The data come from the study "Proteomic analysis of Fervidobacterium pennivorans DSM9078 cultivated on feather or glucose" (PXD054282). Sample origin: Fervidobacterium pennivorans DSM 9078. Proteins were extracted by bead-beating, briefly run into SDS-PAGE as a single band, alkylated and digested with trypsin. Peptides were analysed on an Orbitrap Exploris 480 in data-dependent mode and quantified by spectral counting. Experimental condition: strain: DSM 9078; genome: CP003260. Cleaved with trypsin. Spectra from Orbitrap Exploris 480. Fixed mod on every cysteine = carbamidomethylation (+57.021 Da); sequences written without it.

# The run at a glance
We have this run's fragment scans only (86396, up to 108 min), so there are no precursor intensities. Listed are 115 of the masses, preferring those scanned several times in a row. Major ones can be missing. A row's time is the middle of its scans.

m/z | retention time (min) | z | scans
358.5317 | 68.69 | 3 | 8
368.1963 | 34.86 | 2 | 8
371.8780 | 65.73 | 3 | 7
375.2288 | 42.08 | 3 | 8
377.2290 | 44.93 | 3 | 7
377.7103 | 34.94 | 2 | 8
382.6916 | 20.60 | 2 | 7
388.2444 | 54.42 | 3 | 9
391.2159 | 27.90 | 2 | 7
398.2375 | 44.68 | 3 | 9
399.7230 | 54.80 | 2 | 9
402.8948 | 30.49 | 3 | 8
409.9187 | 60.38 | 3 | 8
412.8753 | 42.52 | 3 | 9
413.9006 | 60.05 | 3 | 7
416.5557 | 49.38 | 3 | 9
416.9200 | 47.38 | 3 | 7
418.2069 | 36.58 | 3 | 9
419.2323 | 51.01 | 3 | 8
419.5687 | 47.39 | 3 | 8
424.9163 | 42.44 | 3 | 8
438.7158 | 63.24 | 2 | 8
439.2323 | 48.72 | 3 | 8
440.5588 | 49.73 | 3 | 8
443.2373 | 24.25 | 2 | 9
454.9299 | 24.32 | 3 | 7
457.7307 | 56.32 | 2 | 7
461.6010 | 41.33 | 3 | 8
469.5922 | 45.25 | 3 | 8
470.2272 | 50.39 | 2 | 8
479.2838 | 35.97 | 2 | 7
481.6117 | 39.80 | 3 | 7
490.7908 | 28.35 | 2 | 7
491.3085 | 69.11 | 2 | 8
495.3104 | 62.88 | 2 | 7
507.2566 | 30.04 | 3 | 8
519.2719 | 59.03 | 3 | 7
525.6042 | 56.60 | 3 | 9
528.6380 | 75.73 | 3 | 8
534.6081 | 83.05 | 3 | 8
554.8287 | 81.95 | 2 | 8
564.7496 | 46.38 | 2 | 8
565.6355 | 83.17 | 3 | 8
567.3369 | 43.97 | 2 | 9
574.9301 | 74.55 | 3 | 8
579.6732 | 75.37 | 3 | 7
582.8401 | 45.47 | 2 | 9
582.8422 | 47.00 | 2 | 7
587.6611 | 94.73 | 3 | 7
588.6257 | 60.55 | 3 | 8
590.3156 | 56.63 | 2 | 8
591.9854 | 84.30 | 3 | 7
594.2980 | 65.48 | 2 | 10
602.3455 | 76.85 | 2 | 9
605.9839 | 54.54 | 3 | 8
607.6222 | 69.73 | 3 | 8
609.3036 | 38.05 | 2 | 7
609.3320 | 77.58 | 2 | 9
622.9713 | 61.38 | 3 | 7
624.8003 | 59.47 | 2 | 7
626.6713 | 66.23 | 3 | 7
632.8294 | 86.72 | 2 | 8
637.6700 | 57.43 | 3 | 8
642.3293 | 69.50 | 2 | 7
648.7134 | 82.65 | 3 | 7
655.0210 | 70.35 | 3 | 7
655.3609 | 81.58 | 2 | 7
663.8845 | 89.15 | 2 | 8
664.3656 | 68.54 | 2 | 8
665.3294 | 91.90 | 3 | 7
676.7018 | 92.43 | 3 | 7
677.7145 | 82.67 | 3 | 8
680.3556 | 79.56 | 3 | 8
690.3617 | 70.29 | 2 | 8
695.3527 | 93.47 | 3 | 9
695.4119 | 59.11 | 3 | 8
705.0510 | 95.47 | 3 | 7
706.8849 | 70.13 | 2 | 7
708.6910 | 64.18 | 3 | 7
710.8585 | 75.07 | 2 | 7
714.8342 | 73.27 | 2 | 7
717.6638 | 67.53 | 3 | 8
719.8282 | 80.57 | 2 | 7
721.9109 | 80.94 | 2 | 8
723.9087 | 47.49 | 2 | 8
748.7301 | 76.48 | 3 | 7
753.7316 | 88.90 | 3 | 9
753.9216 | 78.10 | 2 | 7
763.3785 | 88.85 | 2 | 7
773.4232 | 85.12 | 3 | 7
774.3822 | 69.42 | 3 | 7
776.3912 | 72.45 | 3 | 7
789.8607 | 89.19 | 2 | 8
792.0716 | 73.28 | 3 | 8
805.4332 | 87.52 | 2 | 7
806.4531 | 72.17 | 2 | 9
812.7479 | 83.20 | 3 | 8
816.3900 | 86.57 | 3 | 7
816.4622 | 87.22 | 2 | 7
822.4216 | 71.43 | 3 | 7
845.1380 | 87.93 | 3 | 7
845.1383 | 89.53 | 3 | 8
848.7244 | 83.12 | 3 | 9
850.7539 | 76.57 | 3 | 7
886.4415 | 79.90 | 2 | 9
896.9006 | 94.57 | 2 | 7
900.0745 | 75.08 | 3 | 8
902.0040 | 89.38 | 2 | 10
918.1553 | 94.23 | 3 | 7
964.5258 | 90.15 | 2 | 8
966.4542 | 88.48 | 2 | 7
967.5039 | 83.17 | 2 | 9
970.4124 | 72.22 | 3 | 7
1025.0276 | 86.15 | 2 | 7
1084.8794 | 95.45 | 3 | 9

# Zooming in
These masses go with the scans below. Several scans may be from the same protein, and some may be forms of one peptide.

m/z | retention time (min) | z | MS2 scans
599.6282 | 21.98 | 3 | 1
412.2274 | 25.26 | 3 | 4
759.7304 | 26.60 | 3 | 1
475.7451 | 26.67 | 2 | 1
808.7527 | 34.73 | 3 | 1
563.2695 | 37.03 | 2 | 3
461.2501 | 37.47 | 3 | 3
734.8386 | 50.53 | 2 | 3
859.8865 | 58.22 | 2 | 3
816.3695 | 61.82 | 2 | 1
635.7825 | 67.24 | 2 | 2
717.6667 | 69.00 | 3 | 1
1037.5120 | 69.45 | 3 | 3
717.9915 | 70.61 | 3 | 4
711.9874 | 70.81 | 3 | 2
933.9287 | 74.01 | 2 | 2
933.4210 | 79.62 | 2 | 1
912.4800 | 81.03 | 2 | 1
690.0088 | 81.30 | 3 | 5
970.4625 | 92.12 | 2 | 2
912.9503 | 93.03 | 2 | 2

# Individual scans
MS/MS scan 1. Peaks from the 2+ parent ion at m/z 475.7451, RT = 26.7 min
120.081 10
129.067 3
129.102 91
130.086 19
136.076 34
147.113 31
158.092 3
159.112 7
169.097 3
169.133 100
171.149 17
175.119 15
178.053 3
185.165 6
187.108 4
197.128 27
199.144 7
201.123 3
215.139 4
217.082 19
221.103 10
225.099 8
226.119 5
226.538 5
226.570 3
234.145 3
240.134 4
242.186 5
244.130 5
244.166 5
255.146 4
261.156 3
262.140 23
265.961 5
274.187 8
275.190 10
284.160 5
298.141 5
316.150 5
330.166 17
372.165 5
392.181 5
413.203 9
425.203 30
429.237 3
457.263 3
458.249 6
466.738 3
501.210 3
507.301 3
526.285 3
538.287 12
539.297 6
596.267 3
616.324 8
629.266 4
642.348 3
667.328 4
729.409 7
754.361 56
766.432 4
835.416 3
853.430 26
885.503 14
Assigned peaks:
147.113 → y1
262.140 → y2
425.203 → y3
538.287 → y4
667.328 → y5
754.361 → y6
853.430 → y7
197.128 → b2
284.160 → b3
413.203 → b4
526.285 → b5
129.102 → y1-18
130.086 → y1-17
244.130 → y2-18
835.416 → y7-18
169.133 → a2
466.738 → parent-18(2+)
159.112 → VS-28 internal
169.097 → VS-18 internal
187.108 → VS internal
217.082 → SE internal
298.141 → VSE-18 internal
316.150 → VSE internal
330.166 → SEI internal
392.181 → IYD internal
429.237 → VSEI internal
136.076 → immonium Y
Possible identities:
1. PVSEIYDK (very strong)

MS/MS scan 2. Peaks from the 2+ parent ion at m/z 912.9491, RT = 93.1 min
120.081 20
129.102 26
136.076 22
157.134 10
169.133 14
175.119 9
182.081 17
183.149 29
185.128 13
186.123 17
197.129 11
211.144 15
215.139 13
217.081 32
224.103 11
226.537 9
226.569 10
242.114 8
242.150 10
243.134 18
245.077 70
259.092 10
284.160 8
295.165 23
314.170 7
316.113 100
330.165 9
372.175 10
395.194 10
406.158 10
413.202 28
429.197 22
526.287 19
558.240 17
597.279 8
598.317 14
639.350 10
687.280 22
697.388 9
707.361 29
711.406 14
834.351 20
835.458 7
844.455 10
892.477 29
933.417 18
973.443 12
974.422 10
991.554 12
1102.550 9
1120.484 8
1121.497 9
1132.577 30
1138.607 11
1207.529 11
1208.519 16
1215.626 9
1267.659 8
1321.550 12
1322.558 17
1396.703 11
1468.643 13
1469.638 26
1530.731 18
Assigned peaks:
182.081 → y1
295.165 → y2
707.361 → y6
835.458 → y7
892.477 → y8
991.554 → y9
1138.607 → y10
1267.659 → y11
1396.703 → y12
245.077 → b2
316.113 → b3
429.197 → b4
558.240 → b5
687.280 → b6
834.351 → b7
933.417 → b8
1530.731 → b14
217.081 → a2
157.134 → AL-28 internal
169.133 → PV-28 internal
185.128 → AL internal
186.123 → GK internal
197.129 → PV internal
215.139 → LE-28 internal
243.134 → LE internal
259.092 → EE internal
284.160 → PVS internal
314.170 → EAL internal
330.165 → SEI internal
372.175 → LEE internal
406.158 → EEF internal
413.202 → PVSE internal
526.287 → PVSEI internal
120.081 → immonium F
136.076 → immonium Y
Possible identities:
1. DEALEEFVGKPVSEIY (very strong)

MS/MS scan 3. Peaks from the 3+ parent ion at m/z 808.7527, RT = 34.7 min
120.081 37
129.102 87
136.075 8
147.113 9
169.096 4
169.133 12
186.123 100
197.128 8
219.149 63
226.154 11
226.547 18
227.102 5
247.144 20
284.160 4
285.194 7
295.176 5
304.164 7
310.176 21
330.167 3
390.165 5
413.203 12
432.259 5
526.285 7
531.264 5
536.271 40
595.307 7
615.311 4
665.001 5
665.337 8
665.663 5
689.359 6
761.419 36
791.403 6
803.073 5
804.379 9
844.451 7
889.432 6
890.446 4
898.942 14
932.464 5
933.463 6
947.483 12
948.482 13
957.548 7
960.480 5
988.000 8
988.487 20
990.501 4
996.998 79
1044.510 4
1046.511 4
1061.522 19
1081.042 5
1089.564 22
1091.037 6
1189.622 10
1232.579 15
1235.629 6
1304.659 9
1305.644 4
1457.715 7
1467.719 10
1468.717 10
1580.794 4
Assigned peaks:
147.113 → y1
310.176 → y2
536.271 → y4
761.419 → y6
947.483 → y8
1061.522 → y9
531.264 → y9(2+)
1189.622 → y10
595.307 → y10(2+)
1304.659 → y11
1467.719 → y12
1580.794 → y13
898.942 → y15(2+)
948.482 → y16(2+)
996.998 → y17(2+)
1089.564 → y19(2+)
247.144 → b2
304.164 → b3
432.259 → b4
844.451 → b8
957.548 → b9
1235.629 → b11
129.102 → y1-18
1044.510 → y9-17
988.000 → y17-18(2+)
988.487 → y17-17(2+)
1081.042 → y19-17(2+)
219.149 → a2
803.073 → parent-17(3+)
169.133 → PV-28 internal
186.123 → GK internal
197.128 → PV internal
226.154 → KP internal
227.102 → EP internal
284.160 → PVS internal
285.194 → VGK internal
330.167 → SEI internal
390.165 → PEY internal
413.203 → PVSE internal
526.285 → PVSEI internal
615.311 → PKPEY internal
120.081 → immonium F
136.075 → immonium Y
1468.717 → y12 M+1
Possible identities:
1. FVGKPVSEIYDKNGEPKPEYK (very strong)

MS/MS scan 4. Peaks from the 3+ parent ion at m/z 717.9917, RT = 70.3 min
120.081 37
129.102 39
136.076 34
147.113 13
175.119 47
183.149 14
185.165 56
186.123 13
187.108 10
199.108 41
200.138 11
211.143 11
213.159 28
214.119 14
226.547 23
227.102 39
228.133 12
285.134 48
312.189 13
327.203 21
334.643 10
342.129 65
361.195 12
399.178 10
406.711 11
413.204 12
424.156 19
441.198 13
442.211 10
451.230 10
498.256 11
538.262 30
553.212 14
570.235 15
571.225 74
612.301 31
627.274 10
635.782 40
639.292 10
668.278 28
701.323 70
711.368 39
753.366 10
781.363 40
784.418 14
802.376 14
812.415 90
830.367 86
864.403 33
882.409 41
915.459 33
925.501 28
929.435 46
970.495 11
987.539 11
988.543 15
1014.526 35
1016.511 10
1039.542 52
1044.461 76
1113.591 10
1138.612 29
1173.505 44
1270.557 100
Assigned peaks:
175.119 → y1
451.230 → y3
538.262 → y4
701.323 → y5
830.367 → y6
929.435 → y7
1044.461 → y8
1173.505 → y9
1270.557 → y10
635.782 → y10(2+)
285.134 → b2
399.178 → b3
571.225 → b5
668.278 → b6
334.643 → b6(2+)
781.363 → b7
882.409 → b8
627.274 → y10-17(2+)
553.212 → b5-18
864.403 → b8-18
753.366 → a7
183.149 → PL-28 internal
199.108 → TP internal
211.143 → PL internal
227.102 → PE internal
312.189 → PLT internal
342.129 → PED internal
424.156 → HNGN[Deamidated] internal
441.198 → PEDV internal
120.081 → immonium F
136.076 → immonium Y
Possible identities:
1. FHNGN[Deamidated]PLTPEDVEYSFER (weak)
2. FHN[Deamidated]GNPLTPEDVEYSFER (weak)
Too few site-determining ions to place the modification firmly.

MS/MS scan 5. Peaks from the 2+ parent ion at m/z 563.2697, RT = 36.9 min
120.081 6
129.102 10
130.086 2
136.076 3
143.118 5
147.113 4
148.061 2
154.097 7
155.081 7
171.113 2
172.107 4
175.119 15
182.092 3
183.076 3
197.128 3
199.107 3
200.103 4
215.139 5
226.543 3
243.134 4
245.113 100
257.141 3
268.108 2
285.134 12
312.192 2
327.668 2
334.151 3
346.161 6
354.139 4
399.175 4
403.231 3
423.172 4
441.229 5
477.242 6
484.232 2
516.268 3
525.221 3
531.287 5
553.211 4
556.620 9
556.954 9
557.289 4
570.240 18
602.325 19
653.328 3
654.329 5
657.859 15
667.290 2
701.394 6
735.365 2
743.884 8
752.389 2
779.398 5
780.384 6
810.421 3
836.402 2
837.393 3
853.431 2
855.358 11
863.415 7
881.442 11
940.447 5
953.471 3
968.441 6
Assigned peaks:
148.061 → y1
245.113 → y2
346.161 → y3
285.134 → b2
399.175 → b3
570.240 → b5
667.290 → b6
334.151 → b6(2+)
780.384 → b7
441.229 → y4-18
553.211 → b5-17
863.415 → b8-18
257.141 → a2
171.113 → TP-28 internal
197.128 → LT-18 internal
199.107 → TP internal
215.139 → LT internal
312.192 → PLT internal
423.172 → HNGN internal
120.081 → immonium F
Possible identities:
1. FHNGNPLTPE (very strong)

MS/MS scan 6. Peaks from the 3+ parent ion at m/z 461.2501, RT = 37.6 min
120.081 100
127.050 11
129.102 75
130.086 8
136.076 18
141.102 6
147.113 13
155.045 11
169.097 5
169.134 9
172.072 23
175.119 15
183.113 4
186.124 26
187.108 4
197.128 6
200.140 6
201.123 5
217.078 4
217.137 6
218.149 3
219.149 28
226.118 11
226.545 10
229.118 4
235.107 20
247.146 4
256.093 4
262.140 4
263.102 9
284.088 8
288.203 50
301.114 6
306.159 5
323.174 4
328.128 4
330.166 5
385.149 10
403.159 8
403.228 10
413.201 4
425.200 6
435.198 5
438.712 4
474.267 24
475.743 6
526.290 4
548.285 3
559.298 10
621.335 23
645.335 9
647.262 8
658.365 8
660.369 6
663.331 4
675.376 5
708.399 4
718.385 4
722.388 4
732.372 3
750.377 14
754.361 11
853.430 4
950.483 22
Against scan 1, this peptide measures about 431.25 Da heavier. Shared peaks include scan 1's y1, y2, y3, y6 and y7.
Assigned peaks:
147.113 → y1
262.140 → y2
425.200 → y3
754.361 → y6
853.430 → y7
950.483 → y8
475.743 → y8(2+)
247.146 → b2
129.102 → y1-18
130.086 → y1-17
559.298 → y10-18(2+)
219.149 → a2
330.166 → SEI internal
413.201 → PVSE internal
526.290 → PVSEI internal
120.081 → immonium F
136.076 → immonium Y
Possible identities:
1. FVGKPVSEIYDK (strong)

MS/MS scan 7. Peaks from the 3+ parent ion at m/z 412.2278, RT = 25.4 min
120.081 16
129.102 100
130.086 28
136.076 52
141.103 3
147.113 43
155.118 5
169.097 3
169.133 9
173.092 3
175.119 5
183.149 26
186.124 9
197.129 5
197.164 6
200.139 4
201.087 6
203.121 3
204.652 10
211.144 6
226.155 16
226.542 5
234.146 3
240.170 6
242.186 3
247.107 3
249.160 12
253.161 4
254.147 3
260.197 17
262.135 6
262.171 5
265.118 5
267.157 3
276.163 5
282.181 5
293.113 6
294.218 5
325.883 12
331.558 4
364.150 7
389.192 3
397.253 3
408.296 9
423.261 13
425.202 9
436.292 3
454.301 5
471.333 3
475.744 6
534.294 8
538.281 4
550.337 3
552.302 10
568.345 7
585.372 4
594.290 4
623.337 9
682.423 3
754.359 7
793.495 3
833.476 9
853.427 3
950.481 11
Against scan 6, the neutral mass is about 147.07 Da lighter. The peaks in common include scan 6's y1, y2, y3, y6, y7, y8 and y8(2+).
Assigned peaks:
147.113 → y1
262.135 → y2
425.202 → y3
538.281 → y4
754.359 → y6
853.427 → y7
950.481 → y8
475.744 → y8(2+)
568.345 → b6
130.086 → y1-17
550.337 → b6-18
276.163 → b6-17(2+)
129.102 → a2
169.133 → PV-28 internal
186.124 → GK internal
197.129 → PV internal
226.155 → KP internal
136.076 → immonium Y
Possible identities:
1. VGKPVSEIYDK (very strong)

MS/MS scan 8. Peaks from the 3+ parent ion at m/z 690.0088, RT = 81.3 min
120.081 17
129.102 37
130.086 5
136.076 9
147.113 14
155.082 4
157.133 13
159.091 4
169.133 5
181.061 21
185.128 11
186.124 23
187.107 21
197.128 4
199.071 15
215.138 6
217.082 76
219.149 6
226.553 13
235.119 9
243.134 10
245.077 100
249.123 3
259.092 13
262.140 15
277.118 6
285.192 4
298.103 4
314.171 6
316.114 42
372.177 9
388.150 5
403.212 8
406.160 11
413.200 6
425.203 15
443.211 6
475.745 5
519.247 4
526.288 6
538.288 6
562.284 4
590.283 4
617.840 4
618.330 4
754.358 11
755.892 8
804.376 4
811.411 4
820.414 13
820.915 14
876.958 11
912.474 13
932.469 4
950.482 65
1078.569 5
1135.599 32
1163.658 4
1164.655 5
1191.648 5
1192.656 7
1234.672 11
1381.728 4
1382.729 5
Against scan 2, this peptide measures about 243.12 Da heavier. Recurring here: scan 2's b2 and b3. Shifted by that mass: scan 2's y1 to 425.203 (y3 here), y2 to 538.288 (y4 here), y6 to 950.482 (y8 here), y7 to 1078.569 (y9 here), y8 to 1135.599 (y10 here).
Assigned peaks:
147.113 → y1
262.140 → y2
425.203 → y3
538.288 → y4
754.358 → y6
950.482 → y8
475.745 → y8(2+)
1078.569 → y9
1135.599 → y10
1234.672 → y11
617.840 → y11(2+)
1381.728 → y12
755.892 → y13(2+)
820.414 → y14(2+)
876.958 → y15(2+)
912.474 → y16(2+)
245.077 → b2
316.114 → b3
129.102 → y1-18
130.086 → y1-17
932.469 → y8-18
811.411 → y14-18(2+)
298.103 → b3-18
217.082 → a2
157.133 → AL-28 internal
169.133 → PV-28 internal
185.128 → AL internal
186.124 → GK internal
187.107 → VS internal
197.128 → PV internal
215.138 → LE-28 internal
243.134 → LE internal
249.123 → EF-28 internal
259.092 → EE internal
277.118 → EF internal
285.192 → VGK internal
314.171 → EAL internal
372.177 → LEE internal
388.150 → EEF-18 internal
406.160 → EEF internal
413.200 → PVSE internal
443.211 → EALE internal
519.247 → LEEF internal
526.288 → PVSEI internal
120.081 → immonium F
136.076 → immonium Y
820.915 → y14(2+) M+1
1382.729 → y12 M+1
Possible identities:
1. DEALEEFVGKPVSEIYDK (very strong)

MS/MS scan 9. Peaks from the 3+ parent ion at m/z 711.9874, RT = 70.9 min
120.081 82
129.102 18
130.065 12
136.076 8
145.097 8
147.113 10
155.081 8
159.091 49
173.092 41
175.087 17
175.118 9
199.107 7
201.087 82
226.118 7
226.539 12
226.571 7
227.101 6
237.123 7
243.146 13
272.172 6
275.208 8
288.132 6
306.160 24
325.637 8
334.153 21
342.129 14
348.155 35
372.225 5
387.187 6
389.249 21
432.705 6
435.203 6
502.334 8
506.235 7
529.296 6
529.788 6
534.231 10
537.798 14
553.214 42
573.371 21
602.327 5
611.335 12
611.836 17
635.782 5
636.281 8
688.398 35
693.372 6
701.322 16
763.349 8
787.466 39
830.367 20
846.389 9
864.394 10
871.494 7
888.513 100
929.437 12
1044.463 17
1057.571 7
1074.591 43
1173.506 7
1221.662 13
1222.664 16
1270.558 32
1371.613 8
Assigned peaks:
175.118 → y1
226.118 → y3(2+)
701.322 → y5
830.367 → y6
929.437 → y7
1044.463 → y8
1173.506 → y9
1270.558 → y10
635.782 → y10(2+)
1371.613 → y11
553.214 → b5
325.637 → b6(2+)
763.349 → b7
864.394 → b8
432.705 → b8(2+)
846.389 → b8-18
342.129 → PED internal
120.081 → immonium F
136.076 → immonium Y
Possible identities:
1. FHN[Ammonia-loss]GNPLTPEDVEYSFER (very weak)
2. FHNGN[Ammonia-loss]PLTPEDVEYSFER (very weak)
Too few site-determining ions to place the modification firmly.

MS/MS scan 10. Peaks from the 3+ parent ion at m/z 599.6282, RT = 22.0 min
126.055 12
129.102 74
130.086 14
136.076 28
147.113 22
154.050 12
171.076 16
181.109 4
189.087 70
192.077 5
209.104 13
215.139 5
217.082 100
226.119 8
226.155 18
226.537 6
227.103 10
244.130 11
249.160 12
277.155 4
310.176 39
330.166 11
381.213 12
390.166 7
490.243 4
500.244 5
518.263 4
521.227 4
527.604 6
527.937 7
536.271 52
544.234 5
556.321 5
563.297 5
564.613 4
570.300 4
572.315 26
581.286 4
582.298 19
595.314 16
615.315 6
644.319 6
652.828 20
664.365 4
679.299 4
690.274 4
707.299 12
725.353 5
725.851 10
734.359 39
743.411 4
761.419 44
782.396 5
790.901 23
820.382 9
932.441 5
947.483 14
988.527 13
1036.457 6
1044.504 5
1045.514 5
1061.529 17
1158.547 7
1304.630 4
Against scan 3, the neutral mass is about 627.37 Da lighter. The peaks in common include scan 3's y1, y2, y4, y6, y8, y9 and y10(2+). Shifted by that mass: scan 3's b8 to 217.082 (b2 here), b9 to 330.166 (b3 here).
Assigned peaks:
147.113 → y1
310.176 → y2
536.271 → y4
664.365 → y5
761.419 → y6
381.213 → y6(2+)
947.483 → y8
1061.529 → y9
595.314 → y10(2+)
652.828 → y11(2+)
734.359 → y12(2+)
790.901 → y13(2+)
527.604 → y13(3+)
217.082 → b2
330.166 → b3
1036.457 → b9
129.102 → y1-18
130.086 → y1-17
518.263 → y4-18
743.411 → y6-18
1044.504 → y9-17
644.319 → y11-17(2+)
725.353 → y12-18(2+)
725.851 → y12-17(2+)
189.087 → a2
226.155 → PK internal
227.103 → EP internal
244.130 → DK internal
249.160 → IY-28 internal
277.155 → IY internal
390.166 → PEY internal
521.227 → EIYD internal
615.315 → PKPEY internal
136.076 → immonium Y
527.937 → y13(3+) M+1
1045.514 → y9-17 M+1
Possible identities:
1. SEIYDKNGEPKPEYK (very strong)

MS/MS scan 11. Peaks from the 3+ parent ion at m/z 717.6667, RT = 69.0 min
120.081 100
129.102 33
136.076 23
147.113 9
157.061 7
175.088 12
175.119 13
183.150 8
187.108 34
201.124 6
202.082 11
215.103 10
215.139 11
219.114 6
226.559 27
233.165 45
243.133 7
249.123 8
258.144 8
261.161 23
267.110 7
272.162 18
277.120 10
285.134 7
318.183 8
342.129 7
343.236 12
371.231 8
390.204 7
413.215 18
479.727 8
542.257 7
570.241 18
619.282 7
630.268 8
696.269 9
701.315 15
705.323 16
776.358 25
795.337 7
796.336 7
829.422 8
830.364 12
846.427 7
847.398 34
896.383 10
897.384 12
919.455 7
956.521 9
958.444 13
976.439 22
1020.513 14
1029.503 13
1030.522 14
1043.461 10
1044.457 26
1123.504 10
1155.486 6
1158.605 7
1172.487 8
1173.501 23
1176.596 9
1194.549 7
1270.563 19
Against scan 5, this peptide measures about 1025.45 Da heavier. The peaks in common include scan 5's b2 and b5. Moved by the same mass: scan 5's y1 to 1173.501 (y9 here), y2 to 1270.563 (y10 here).
Assigned peaks:
175.119 → y1
701.315 → y5
830.364 → y6
1044.457 → y8
1173.501 → y9
1270.563 → y10
285.134 → b2
570.241 → b5
1155.486 → y9-18
342.129 → PED internal
120.081 → immonium F
136.076 → immonium Y
Possible identities:
1. FHNGNPLTPEDVEYSFER (strong)

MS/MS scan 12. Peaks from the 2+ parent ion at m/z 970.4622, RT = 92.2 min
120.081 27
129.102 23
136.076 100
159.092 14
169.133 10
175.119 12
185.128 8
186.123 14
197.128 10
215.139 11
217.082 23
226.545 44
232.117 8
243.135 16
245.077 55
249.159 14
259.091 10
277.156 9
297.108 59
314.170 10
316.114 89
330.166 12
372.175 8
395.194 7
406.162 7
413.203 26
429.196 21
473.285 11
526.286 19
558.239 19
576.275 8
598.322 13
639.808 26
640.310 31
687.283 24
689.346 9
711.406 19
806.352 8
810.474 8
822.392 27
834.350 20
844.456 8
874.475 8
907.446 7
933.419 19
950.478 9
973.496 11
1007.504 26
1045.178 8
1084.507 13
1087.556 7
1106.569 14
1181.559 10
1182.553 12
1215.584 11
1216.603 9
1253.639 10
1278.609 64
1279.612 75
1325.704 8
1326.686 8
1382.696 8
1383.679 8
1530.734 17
Compared with scan 2, this peptide measures about 115.03 Da heavier. The peaks in common include scan 2's b2, b3, b4, b5, b6, b7, b8 and b14. Moved by the same mass: that scan's y1 to 297.108 (y2 here), y6 to 822.392 (y7 here), y7 to 950.478 (y8 here), y8 to 1007.504 (y9 here), y9 to 1106.569 (y10 here).
Assigned peaks:
297.108 → y2
822.392 → y7
950.478 → y8
1007.504 → y9
1106.569 → y10
1253.639 → y11
1382.696 → y12
245.077 → b2
316.114 → b3
429.196 → b4
558.239 → b5
687.283 → b6
834.350 → b7
933.419 → b8
1215.584 → b11
1530.734 → b14
1383.679 → b13-18
217.082 → a2
806.352 → a7
169.133 → PV-28 internal
185.128 → AL internal
186.123 → GK internal
197.128 → PV internal
215.139 → LE-28 internal
243.135 → LE internal
249.159 → IY-28 internal
259.091 → EE internal
277.156 → IY internal
314.170 → EAL internal
330.166 → SEI internal
372.175 → LEE internal
406.162 → EEF internal
413.203 → PVSE internal
526.286 → PVSEI internal
689.346 → PVSEIY internal
120.081 → immonium F
136.076 → immonium Y
Possible identities:
1. DEALEEFVGKPVSEIYD (very strong)

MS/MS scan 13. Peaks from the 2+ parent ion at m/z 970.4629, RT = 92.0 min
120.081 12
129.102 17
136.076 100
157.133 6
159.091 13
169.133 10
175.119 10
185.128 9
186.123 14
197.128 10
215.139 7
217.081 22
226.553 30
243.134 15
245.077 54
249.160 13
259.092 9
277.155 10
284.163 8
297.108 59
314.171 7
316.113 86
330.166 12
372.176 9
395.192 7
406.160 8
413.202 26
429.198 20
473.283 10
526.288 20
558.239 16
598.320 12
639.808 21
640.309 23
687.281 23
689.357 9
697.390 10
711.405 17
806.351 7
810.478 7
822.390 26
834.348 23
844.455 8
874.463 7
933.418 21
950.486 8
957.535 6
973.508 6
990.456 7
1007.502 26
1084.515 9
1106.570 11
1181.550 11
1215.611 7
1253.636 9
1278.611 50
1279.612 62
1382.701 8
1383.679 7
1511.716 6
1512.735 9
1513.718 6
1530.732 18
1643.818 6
The same precursor as scan 12 and at about the same time. Recurring here: scan 12's b8, b14, y2, y7, y8, y9, y10 and y11.
Assigned peaks:
297.108 → y2
822.390 → y7
950.486 → y8
1007.502 → y9
1106.570 → y10
1253.636 → y11
1511.716 → y13
245.077 → b2
316.113 → b3
429.198 → b4
558.239 → b5
687.281 → b6
834.348 → b7
933.418 → b8
1530.732 → b14
1643.818 → b15
1383.679 → b13-18
1512.735 → b14-18
1513.718 → b14-17
217.081 → a2
806.351 → a7
157.133 → AL-28 internal
169.133 → PV-28 internal
185.128 → AL internal
186.123 → GK internal
197.128 → PV internal
215.139 → LE-28 internal
243.134 → LE internal
249.160 → IY-28 internal
259.092 → EE internal
277.155 → IY internal
284.163 → PVS internal
314.171 → EAL internal
330.166 → SEI internal
372.176 → LEE internal
406.160 → EEF internal
413.202 → PVSE internal
526.288 → PVSEI internal
120.081 → immonium F
136.076 → immonium Y
Possible identities:
1. DEALEEFVGKPVSEIYD (very strong)

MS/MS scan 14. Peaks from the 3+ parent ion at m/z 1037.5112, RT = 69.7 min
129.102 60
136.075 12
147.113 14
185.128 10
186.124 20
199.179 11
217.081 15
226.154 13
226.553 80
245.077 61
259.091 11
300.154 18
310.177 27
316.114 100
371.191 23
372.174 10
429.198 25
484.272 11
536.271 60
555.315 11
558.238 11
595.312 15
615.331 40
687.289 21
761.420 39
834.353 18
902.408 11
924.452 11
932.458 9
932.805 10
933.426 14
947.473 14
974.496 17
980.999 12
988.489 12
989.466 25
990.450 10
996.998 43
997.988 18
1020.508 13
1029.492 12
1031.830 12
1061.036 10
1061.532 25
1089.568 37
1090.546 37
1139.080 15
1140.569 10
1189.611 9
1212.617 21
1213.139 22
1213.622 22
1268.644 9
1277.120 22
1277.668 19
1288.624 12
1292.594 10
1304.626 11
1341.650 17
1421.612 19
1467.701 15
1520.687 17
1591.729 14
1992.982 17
Relative to scan 3, this peptide measures about 686.28 Da heavier. Shared peaks include scan 3's y6, y8, y9, y10, y10(2+), y12, y17(2+) and y19(2+). Moved by the same mass: that scan's b2 to 933.426 (b8 here), b3 to 990.450 (b9 here).
Assigned peaks:
147.113 → y1
310.177 → y2
536.271 → y4
761.420 → y6
947.473 → y8
1061.532 → y9
1189.611 → y10
595.312 → y10(2+)
1304.626 → y11
1467.701 → y12
1992.982 → y17
996.998 → y17(2+)
1061.036 → y18(2+)
1089.568 → y19(2+)
1139.080 → y20(2+)
1212.617 → y21(2+)
1341.650 → y23(2+)
245.077 → b2
316.114 → b3
429.198 → b4
558.238 → b5
687.289 → b6
834.353 → b7
933.426 → b8
990.450 → b9
129.102 → y1-18
988.489 → y17-17(2+)
1268.644 → y22-17(2+)
217.081 → a2
1031.830 → parent-17(3+)
185.128 → AL internal
186.124 → GK internal
226.154 → KP internal
259.091 → EE internal
372.174 → LEE internal
136.075 → immonium Y
Possible identities:
1. DEALEEFVGKPVSEIYDKNGEPKPEYK (very strong)

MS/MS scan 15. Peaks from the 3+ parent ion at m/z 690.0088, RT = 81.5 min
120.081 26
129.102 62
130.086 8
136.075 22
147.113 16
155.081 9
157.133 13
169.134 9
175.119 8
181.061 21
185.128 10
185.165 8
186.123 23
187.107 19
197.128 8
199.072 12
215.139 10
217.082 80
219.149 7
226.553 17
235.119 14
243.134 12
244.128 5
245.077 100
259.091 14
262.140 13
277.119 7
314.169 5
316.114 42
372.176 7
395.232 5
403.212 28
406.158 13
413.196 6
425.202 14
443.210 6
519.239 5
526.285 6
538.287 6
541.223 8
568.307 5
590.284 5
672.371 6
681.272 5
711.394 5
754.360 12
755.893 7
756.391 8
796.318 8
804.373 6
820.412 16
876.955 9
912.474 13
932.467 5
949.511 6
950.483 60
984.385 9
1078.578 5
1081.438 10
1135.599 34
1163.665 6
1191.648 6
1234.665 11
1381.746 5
Same precursor as scan 8 and at about the same time. Recurring here: that scan's y9, y10, y11, y12, y13(2+), y14(2+), y15(2+) and y16(2+).
Assigned peaks:
147.113 → y1
262.140 → y2
425.202 → y3
538.287 → y4
754.360 → y6
950.483 → y8
1078.578 → y9
1135.599 → y10
568.307 → y10(2+)
1234.665 → y11
1381.746 → y12
755.893 → y13(2+)
820.412 → y14(2+)
876.955 → y15(2+)
912.474 → y16(2+)
245.077 → b2
316.114 → b3
129.102 → y1-18
130.086 → y1-17
244.128 → y2-18
932.467 → y8-18
217.082 → a2
157.133 → AL-28 internal
169.134 → PV-28 internal
185.128 → AL internal
186.123 → GK internal
187.107 → VS internal
197.128 → PV internal
215.139 → LE-28 internal
243.134 → LE internal
259.091 → EE internal
277.119 → EF internal
314.169 → EAL internal
372.176 → LEE internal
406.158 → EEF internal
443.210 → EALE internal
526.285 → PVSEI internal
120.081 → immonium F
136.075 → immonium Y
756.391 → y13(2+) M+1
Possible identities:
1. DEALEEFVGKPVSEIYDK (very strong)

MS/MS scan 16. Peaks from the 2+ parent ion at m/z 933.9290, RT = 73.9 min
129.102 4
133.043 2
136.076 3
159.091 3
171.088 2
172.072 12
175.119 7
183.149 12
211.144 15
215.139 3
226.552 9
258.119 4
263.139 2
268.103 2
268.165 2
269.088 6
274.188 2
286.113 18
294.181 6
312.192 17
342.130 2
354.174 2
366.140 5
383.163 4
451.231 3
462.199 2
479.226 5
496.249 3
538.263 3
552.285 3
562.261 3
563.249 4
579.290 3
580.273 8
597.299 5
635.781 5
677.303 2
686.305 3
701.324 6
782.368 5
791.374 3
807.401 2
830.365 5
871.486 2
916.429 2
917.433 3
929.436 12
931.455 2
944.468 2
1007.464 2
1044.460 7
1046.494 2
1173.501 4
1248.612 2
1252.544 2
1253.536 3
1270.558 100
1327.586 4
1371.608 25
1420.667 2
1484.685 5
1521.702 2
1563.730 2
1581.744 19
Against scan 11, this peptide measures about 284.13 Da lighter. Shared peaks include that scan's y1, y5, y6, y8, y9 and y10. Shifted by that mass: scan 11's b5 to 286.113 (b3 here).
Assigned peaks:
175.119 → y1
451.231 → y3
538.263 → y4
701.324 → y5
830.365 → y6
929.436 → y7
1044.460 → y8
1173.501 → y9
1270.558 → y10
635.781 → y10(2+)
1371.608 → y11
686.305 → y11(2+)
1484.685 → y12
1581.744 → y13
791.374 → y13(2+)
172.072 → b2
286.113 → b3
383.163 → b4
496.249 → b5
597.299 → b6
1252.544 → y10-18
1253.536 → y10-17
677.303 → y11-18(2+)
1563.730 → y13-18
782.368 → y13-18(2+)
268.103 → b3-18
269.088 → b3-17
366.140 → b4-17
479.226 → b5-17
579.290 → b6-18
580.273 → b6-17
258.119 → a3
183.149 → PL-28 internal
211.144 → PL internal
215.139 → LT internal
294.181 → PLT-18 internal
312.192 → PLT internal
342.130 → PED internal
136.076 → immonium Y
Possible identities:
1. NGNPLTPEDVEYSFER (very strong)

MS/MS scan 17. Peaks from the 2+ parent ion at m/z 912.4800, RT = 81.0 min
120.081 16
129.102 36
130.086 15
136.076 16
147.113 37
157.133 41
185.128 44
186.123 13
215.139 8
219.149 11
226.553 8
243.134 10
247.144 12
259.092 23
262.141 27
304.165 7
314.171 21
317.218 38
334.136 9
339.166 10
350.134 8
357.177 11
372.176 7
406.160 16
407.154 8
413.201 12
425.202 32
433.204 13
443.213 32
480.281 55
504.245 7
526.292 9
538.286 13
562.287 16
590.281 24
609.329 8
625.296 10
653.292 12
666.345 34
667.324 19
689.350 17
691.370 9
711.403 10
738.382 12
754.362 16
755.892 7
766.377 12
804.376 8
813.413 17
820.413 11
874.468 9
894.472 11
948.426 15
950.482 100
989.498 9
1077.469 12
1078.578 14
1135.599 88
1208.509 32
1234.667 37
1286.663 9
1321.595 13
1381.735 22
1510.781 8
Compared with scan 8, this peptide measures about 244.06 Da lighter. The peaks in common include scan 8's y6, y8, y9, y10, y11, y12, y13(2+) and y14(2+).
Assigned peaks:
147.113 → y1
262.141 → y2
425.202 → y3
538.286 → y4
667.324 → y5
754.362 → y6
950.482 → y8
1078.578 → y9
1135.599 → y10
1234.667 → y11
1381.735 → y12
691.370 → y12(2+)
1510.781 → y13
755.892 → y13(2+)
820.413 → y14(2+)
185.128 → b2
314.171 → b3
443.213 → b4
590.281 → b5
689.350 → b6
874.468 → b8
1286.663 → b12
129.102 → y1-18
130.086 → y1-17
609.329 → y11-17(2+)
157.133 → a2
562.287 → a5
186.123 → GK internal
215.139 → LE-28 internal
219.149 → FV-28 internal
243.134 → LE internal
247.144 → FV internal
259.092 → EE internal
304.165 → FVG internal
372.176 → LEE internal
406.160 → EEF internal
413.201 → PVSE internal
433.204 → EFVG internal
120.081 → immonium F
136.076 → immonium Y
Possible identities:
1. ALEEFVGKPVSEIYDK (strong)

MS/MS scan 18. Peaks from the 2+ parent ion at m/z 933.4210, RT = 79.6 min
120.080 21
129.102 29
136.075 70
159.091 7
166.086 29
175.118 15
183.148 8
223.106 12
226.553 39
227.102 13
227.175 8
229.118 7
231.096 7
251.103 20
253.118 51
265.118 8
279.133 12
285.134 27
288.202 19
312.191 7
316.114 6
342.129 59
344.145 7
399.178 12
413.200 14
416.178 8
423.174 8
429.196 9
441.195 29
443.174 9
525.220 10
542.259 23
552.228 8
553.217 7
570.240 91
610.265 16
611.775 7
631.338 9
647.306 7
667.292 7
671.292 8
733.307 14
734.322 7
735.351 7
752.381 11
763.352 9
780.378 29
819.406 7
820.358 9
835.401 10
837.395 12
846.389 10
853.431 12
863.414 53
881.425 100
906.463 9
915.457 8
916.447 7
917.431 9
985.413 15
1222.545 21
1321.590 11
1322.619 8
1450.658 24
Compared with scan 11, this peptide measures about 285.15 Da lighter. The peaks in common include scan 11's b2 and b5. Moved by the same mass: that scan's y10 to 985.413 (y8 here).
Assigned peaks:
166.086 → y1
253.118 → y2
416.178 → y3
985.413 → y8
285.134 → b2
399.178 → b3
570.240 → b5
667.292 → b6
780.378 → b7
881.425 → b8
1222.545 → b11
611.775 → b11(2+)
1450.658 → b13
552.228 → b5-18
553.217 → b5-17
763.352 → b7-17
863.414 → b8-18
752.381 → a7
853.431 → a8
223.106 → YS-28 internal
227.102 → PE internal
229.118 → VE internal
251.103 → YS internal
312.191 → PLT internal
342.129 → PED internal
344.145 → EDV internal
423.174 → HNGN internal
441.195 → PEDV internal
443.174 → TPED internal
733.307 → PEDVEY internal
120.080 → immonium F
136.075 → immonium Y
Possible identities:
1. FHNGNPLTPEDVEYSF (very strong)

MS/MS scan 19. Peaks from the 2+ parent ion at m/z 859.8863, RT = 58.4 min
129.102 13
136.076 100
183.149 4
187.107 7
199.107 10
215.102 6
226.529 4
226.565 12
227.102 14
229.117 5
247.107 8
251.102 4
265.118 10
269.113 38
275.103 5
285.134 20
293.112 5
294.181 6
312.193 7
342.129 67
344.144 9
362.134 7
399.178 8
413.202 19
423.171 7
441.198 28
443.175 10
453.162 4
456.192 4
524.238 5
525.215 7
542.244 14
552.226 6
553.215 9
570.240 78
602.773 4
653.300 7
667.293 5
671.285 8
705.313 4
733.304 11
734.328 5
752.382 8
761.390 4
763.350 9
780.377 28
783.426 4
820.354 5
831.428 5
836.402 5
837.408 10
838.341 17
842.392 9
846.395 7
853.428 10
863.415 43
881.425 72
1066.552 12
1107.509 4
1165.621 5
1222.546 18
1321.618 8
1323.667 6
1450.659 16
Compared with scan 18, this peptide measures about 147.07 Da lighter. The peaks in common include scan 18's b2, b3, b5, b6, b7, b8, b11 and b13. Shifted by that mass: that scan's y3 to 269.113 (y2 here), y8 to 838.341 (y7 here).
Assigned peaks:
269.113 → y2
838.341 → y7
285.134 → b2
399.178 → b3
570.240 → b5
667.293 → b6
780.377 → b7
881.425 → b8
1222.546 → b11
1321.618 → b12
1450.659 → b13
251.102 → y2-18
552.226 → b5-18
553.215 → b5-17
763.350 → b7-17
863.415 → b8-18
602.773 → b11-18(2+)
542.244 → a5
752.382 → a7
853.428 → a8
187.107 → DV-28 internal
199.107 → TP internal
215.102 → DV internal
227.102 → PE internal
229.117 → VE internal
265.118 → EY-28 internal
275.103 → EY-18 internal
293.112 → EY internal
294.181 → PLT-18 internal
312.193 → PLT internal
342.129 → PED internal
344.144 → EDV internal
423.171 → HNGN internal
441.198 → PEDV internal
443.175 → TPED internal
733.304 → PEDVEY internal
136.076 → immonium Y
Possible identities:
1. FHNGNPLTPEDVEYS (very strong)

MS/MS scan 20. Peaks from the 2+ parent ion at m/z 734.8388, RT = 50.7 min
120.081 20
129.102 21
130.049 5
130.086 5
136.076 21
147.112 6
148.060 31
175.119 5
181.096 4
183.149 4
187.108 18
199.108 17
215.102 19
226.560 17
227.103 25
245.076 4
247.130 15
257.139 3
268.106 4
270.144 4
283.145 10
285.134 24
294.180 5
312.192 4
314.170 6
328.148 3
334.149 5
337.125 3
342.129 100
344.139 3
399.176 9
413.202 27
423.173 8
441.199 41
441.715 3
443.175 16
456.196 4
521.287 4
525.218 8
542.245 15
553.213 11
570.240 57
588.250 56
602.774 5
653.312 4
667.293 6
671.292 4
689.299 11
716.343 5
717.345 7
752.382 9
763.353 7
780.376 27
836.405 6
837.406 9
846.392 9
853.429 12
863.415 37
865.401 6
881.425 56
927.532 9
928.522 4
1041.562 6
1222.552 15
Against scan 19, this peptide measures about 250.10 Da lighter. The peaks in common include that scan's b2, b3, b5, b6, b7, b8 and b11. Moved by the same mass: scan 19's y7 to 588.250 (y5 here).
Assigned peaks:
148.060 → y1
247.130 → y2
588.250 → y5
689.299 → y6
285.134 → b2
399.176 → b3
456.196 → b4
570.240 → b5
667.293 → b6
334.149 → b6(2+)
780.376 → b7
881.425 → b8
1222.552 → b11
130.049 → y1-18
671.292 → y6-18
553.213 → b5-17
763.353 → b7-17
863.415 → b8-18
602.774 → b11-18(2+)
257.139 → a2
542.245 → a5
752.382 → a7
853.429 → a8
181.096 → TP-18 internal
187.108 → DV-28 internal
199.108 → TP internal
215.102 → DV internal
227.103 → PE internal
245.076 → ED internal
294.180 → PLT-18 internal
312.192 → PLT internal
328.148 → TPE internal
342.129 → PED internal
423.173 → HNGN internal
441.199 → PEDV internal
443.175 → TPED internal
653.312 → PLTPED internal
120.081 → immonium F
Possible identities:
1. FHNGNPLTPEDVE (very strong)

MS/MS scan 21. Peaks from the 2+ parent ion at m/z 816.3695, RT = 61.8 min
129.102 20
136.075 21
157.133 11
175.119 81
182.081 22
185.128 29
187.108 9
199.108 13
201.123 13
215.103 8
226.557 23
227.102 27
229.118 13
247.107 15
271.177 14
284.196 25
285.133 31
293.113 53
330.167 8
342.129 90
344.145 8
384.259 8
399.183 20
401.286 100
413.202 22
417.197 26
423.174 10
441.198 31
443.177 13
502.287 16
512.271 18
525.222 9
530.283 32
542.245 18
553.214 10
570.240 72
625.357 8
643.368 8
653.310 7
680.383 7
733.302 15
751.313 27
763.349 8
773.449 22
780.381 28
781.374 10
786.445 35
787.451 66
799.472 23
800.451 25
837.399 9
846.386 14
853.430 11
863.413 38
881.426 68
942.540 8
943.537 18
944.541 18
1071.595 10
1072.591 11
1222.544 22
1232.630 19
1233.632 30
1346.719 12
Relative to scan 19, this peptide measures about 87.03 Da lighter. Shared peaks include scan 19's b2, b3, b5, b7, b8 and b11. Shifted by that mass: scan 19's y2 to 182.081 (y1 here), y7 to 751.313 (y6 here).
Assigned peaks:
182.081 → y1
525.222 → y4
751.313 → y6
285.133 → b2
399.183 → b3
570.240 → b5
780.381 → b7
881.426 → b8
1222.544 → b11
293.113 → y2-18
733.302 → y6-18
553.214 → b5-17
763.349 → b7-17
863.413 → b8-18
542.245 → a5
853.430 → a8
342.129 → PED internal
344.145 → EDV internal
423.174 → HNGN internal
441.198 → PEDV internal
443.177 → TPED internal
653.310 → PLTPED internal
136.075 → immonium Y
Possible identities:
1. FHNGNPLTPEDVEY (very strong)

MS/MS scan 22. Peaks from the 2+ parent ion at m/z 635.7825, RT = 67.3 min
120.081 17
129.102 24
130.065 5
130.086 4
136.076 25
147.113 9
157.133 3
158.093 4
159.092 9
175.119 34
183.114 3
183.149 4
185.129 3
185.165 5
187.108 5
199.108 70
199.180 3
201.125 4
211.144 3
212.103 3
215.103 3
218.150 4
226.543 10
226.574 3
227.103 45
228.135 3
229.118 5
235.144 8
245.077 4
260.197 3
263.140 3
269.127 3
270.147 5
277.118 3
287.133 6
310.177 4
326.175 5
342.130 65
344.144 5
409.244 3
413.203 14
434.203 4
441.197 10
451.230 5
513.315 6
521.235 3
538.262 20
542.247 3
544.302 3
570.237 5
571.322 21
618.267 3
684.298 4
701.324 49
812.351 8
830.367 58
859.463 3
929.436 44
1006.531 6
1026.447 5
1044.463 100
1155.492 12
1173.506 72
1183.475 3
Against scan 16, the neutral mass is about 596.29 Da lighter. The peaks in common include scan 16's y1, y3, y4, y5, y6, y7, y8 and y9.
Assigned peaks:
175.119 → y1
451.230 → y3
538.262 → y4
701.324 → y5
830.367 → y6
929.436 → y7
1044.463 → y8
1173.506 → y9
227.103 → b2
342.130 → b3
441.197 → b4
570.237 → b5
158.093 → y1-17
287.133 → y2-17
434.203 → y3-17
521.235 → y4-17
684.298 → y5-17
812.351 → y6-18
1026.447 → y8-18
1155.492 → y9-18
199.108 → a2
413.203 → a4
542.247 → a5
187.108 → DV-28 internal
201.125 → VE-28 internal
215.103 → DV internal
229.118 → VE internal
245.077 → ED internal
277.118 → FE internal
344.144 → EDV internal
120.081 → immonium F
136.076 → immonium Y
Possible identities:
1. PEDVEYSFER (very strong)

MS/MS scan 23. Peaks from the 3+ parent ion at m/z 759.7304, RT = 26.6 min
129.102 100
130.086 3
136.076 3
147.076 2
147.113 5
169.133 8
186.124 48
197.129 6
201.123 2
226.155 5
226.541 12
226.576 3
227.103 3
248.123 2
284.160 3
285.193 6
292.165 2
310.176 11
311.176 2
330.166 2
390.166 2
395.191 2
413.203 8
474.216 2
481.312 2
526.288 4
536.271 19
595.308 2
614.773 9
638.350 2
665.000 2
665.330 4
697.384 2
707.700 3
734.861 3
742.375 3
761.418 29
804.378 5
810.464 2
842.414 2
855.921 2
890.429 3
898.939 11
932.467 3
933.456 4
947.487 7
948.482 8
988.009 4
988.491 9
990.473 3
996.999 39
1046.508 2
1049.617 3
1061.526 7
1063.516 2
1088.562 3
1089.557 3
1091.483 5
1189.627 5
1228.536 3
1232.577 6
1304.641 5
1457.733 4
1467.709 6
Against scan 3, the neutral mass is about 147.07 Da lighter. The peaks in common include that scan's y10, y10(2+), y11, y12, y15(2+), y16(2+), y17(2+) and y19(2+). Moved by the same mass: scan 3's b4 to 285.193 (b3 here), b8 to 697.384 (b7 here), b9 to 810.464 (b8 here), b11 to 1088.562 (b10 here).
Assigned peaks:
147.113 → y1
310.176 → y2
536.271 → y4
761.418 → y6
947.487 → y8
1061.526 → y9
1189.627 → y10
595.308 → y10(2+)
1304.641 → y11
1467.709 → y12
898.939 → y15(2+)
948.482 → y16(2+)
996.999 → y17(2+)
665.000 → y17(3+)
707.700 → y18(3+)
1089.557 → y19(2+)
285.193 → b3
481.312 → b5
697.384 → b7
810.464 → b8
1088.562 → b10
130.086 → y1-17
292.165 → y2-18
147.076 → y2-17(2+)
890.429 → y15-17(2+)
988.491 → y17-17(2+)
129.102 → a2
169.133 → PV-28 internal
186.124 → GK internal
197.129 → PV internal
226.155 → KP internal
227.103 → EP internal
284.160 → PVS internal
330.166 → SEI internal
390.166 → PEY internal
413.203 → PVSE internal
526.288 → PVSEI internal
136.076 → immonium Y
665.330 → y17(3+) M+1
Possible identities:
1. VGKPVSEIYDKNGEPKPEYK (very strong)

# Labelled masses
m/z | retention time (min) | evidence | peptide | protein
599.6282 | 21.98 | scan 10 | SEIYDKNGEPKPEYK | ABC-type dipeptide transport system, periplasmic component (H9UBI5)
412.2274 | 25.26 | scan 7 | VGKPVSEIYDK | ABC-type dipeptide transport system, periplasmic component (H9UBI5)
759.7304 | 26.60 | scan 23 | VGKPVSEIYDKNGEPKPEYK | ABC-type dipeptide transport system, periplasmic component (H9UBI5)
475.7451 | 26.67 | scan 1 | PVSEIYDK | ABC-type dipeptide transport system, periplasmic component (H9UBI5)
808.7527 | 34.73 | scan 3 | FVGKPVSEIYDKNGEPKPEYK | ABC-type dipeptide transport system, periplasmic component (H9UBI5)
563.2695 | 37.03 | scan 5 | FHNGNPLTPE | ABC-type dipeptide transport system, periplasmic component (H9UBI5)
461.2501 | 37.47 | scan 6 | FVGKPVSEIYDK | ABC-type dipeptide transport system, periplasmic component (H9UBI5)
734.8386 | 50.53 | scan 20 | FHNGNPLTPEDVE | ABC-type dipeptide transport system, periplasmic component (H9UBI5)
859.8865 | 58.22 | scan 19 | FHNGNPLTPEDVEYS | ABC-type dipeptide transport system, periplasmic component (H9UBI5)
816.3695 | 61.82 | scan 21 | FHNGNPLTPEDVEY | ABC-type dipeptide transport system, periplasmic component (H9UBI5)
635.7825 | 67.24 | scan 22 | PEDVEYSFER | ABC-type dipeptide transport system, periplasmic component (H9UBI5)
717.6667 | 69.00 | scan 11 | FHNGNPLTPEDVEYSFER | ABC-type dipeptide transport system, periplasmic component (H9UBI5)
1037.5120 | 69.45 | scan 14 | DEALEEFVGKPVSEIYDKNGEPKPEYK | ABC-type dipeptide transport system, periplasmic component (H9UBI5)
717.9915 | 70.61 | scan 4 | FHNGN[Deamidated]PLTPEDVEYSFER (site uncertain) | ABC-type dipeptide transport system, periplasmic component (H9UBI5)
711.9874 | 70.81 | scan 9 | FHN[Ammonia-loss]GNPLTPEDVEYSFER (only a guess) | ABC-type dipeptide transport system, periplasmic component (H9UBI5), if the peptide is right
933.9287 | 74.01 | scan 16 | NGNPLTPEDVEYSFER | ABC-type dipeptide transport system, periplasmic component (H9UBI5)
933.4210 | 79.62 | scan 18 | FHNGNPLTPEDVEYSF | ABC-type dipeptide transport system, periplasmic component (H9UBI5)
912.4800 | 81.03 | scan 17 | ALEEFVGKPVSEIYDK | ABC-type dipeptide transport system, periplasmic component (H9UBI5)
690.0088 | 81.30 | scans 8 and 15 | DEALEEFVGKPVSEIYDK | ABC-type dipeptide transport system, periplasmic component (H9UBI5)
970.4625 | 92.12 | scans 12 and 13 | DEALEEFVGKPVSEIYD | ABC-type dipeptide transport system, periplasmic component (H9UBI5)
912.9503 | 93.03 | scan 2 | DEALEEFVGKPVSEIY | ABC-type dipeptide transport system, periplasmic component (H9UBI5)

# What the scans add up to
- Scans 1, 2, 3, 4, 5, 6, 7, 8, 10, 11, 12, 13, 14, 15, 16, 17, 18, 19, 20, 21, 22 and 23: 19 peptides of ABC-type dipeptide transport system, periplasmic component (Ferpe_0761, H9UBI5). These scans cover residues 101-118 and 143-169 of its 615 residues. Scan 9 may belong here too.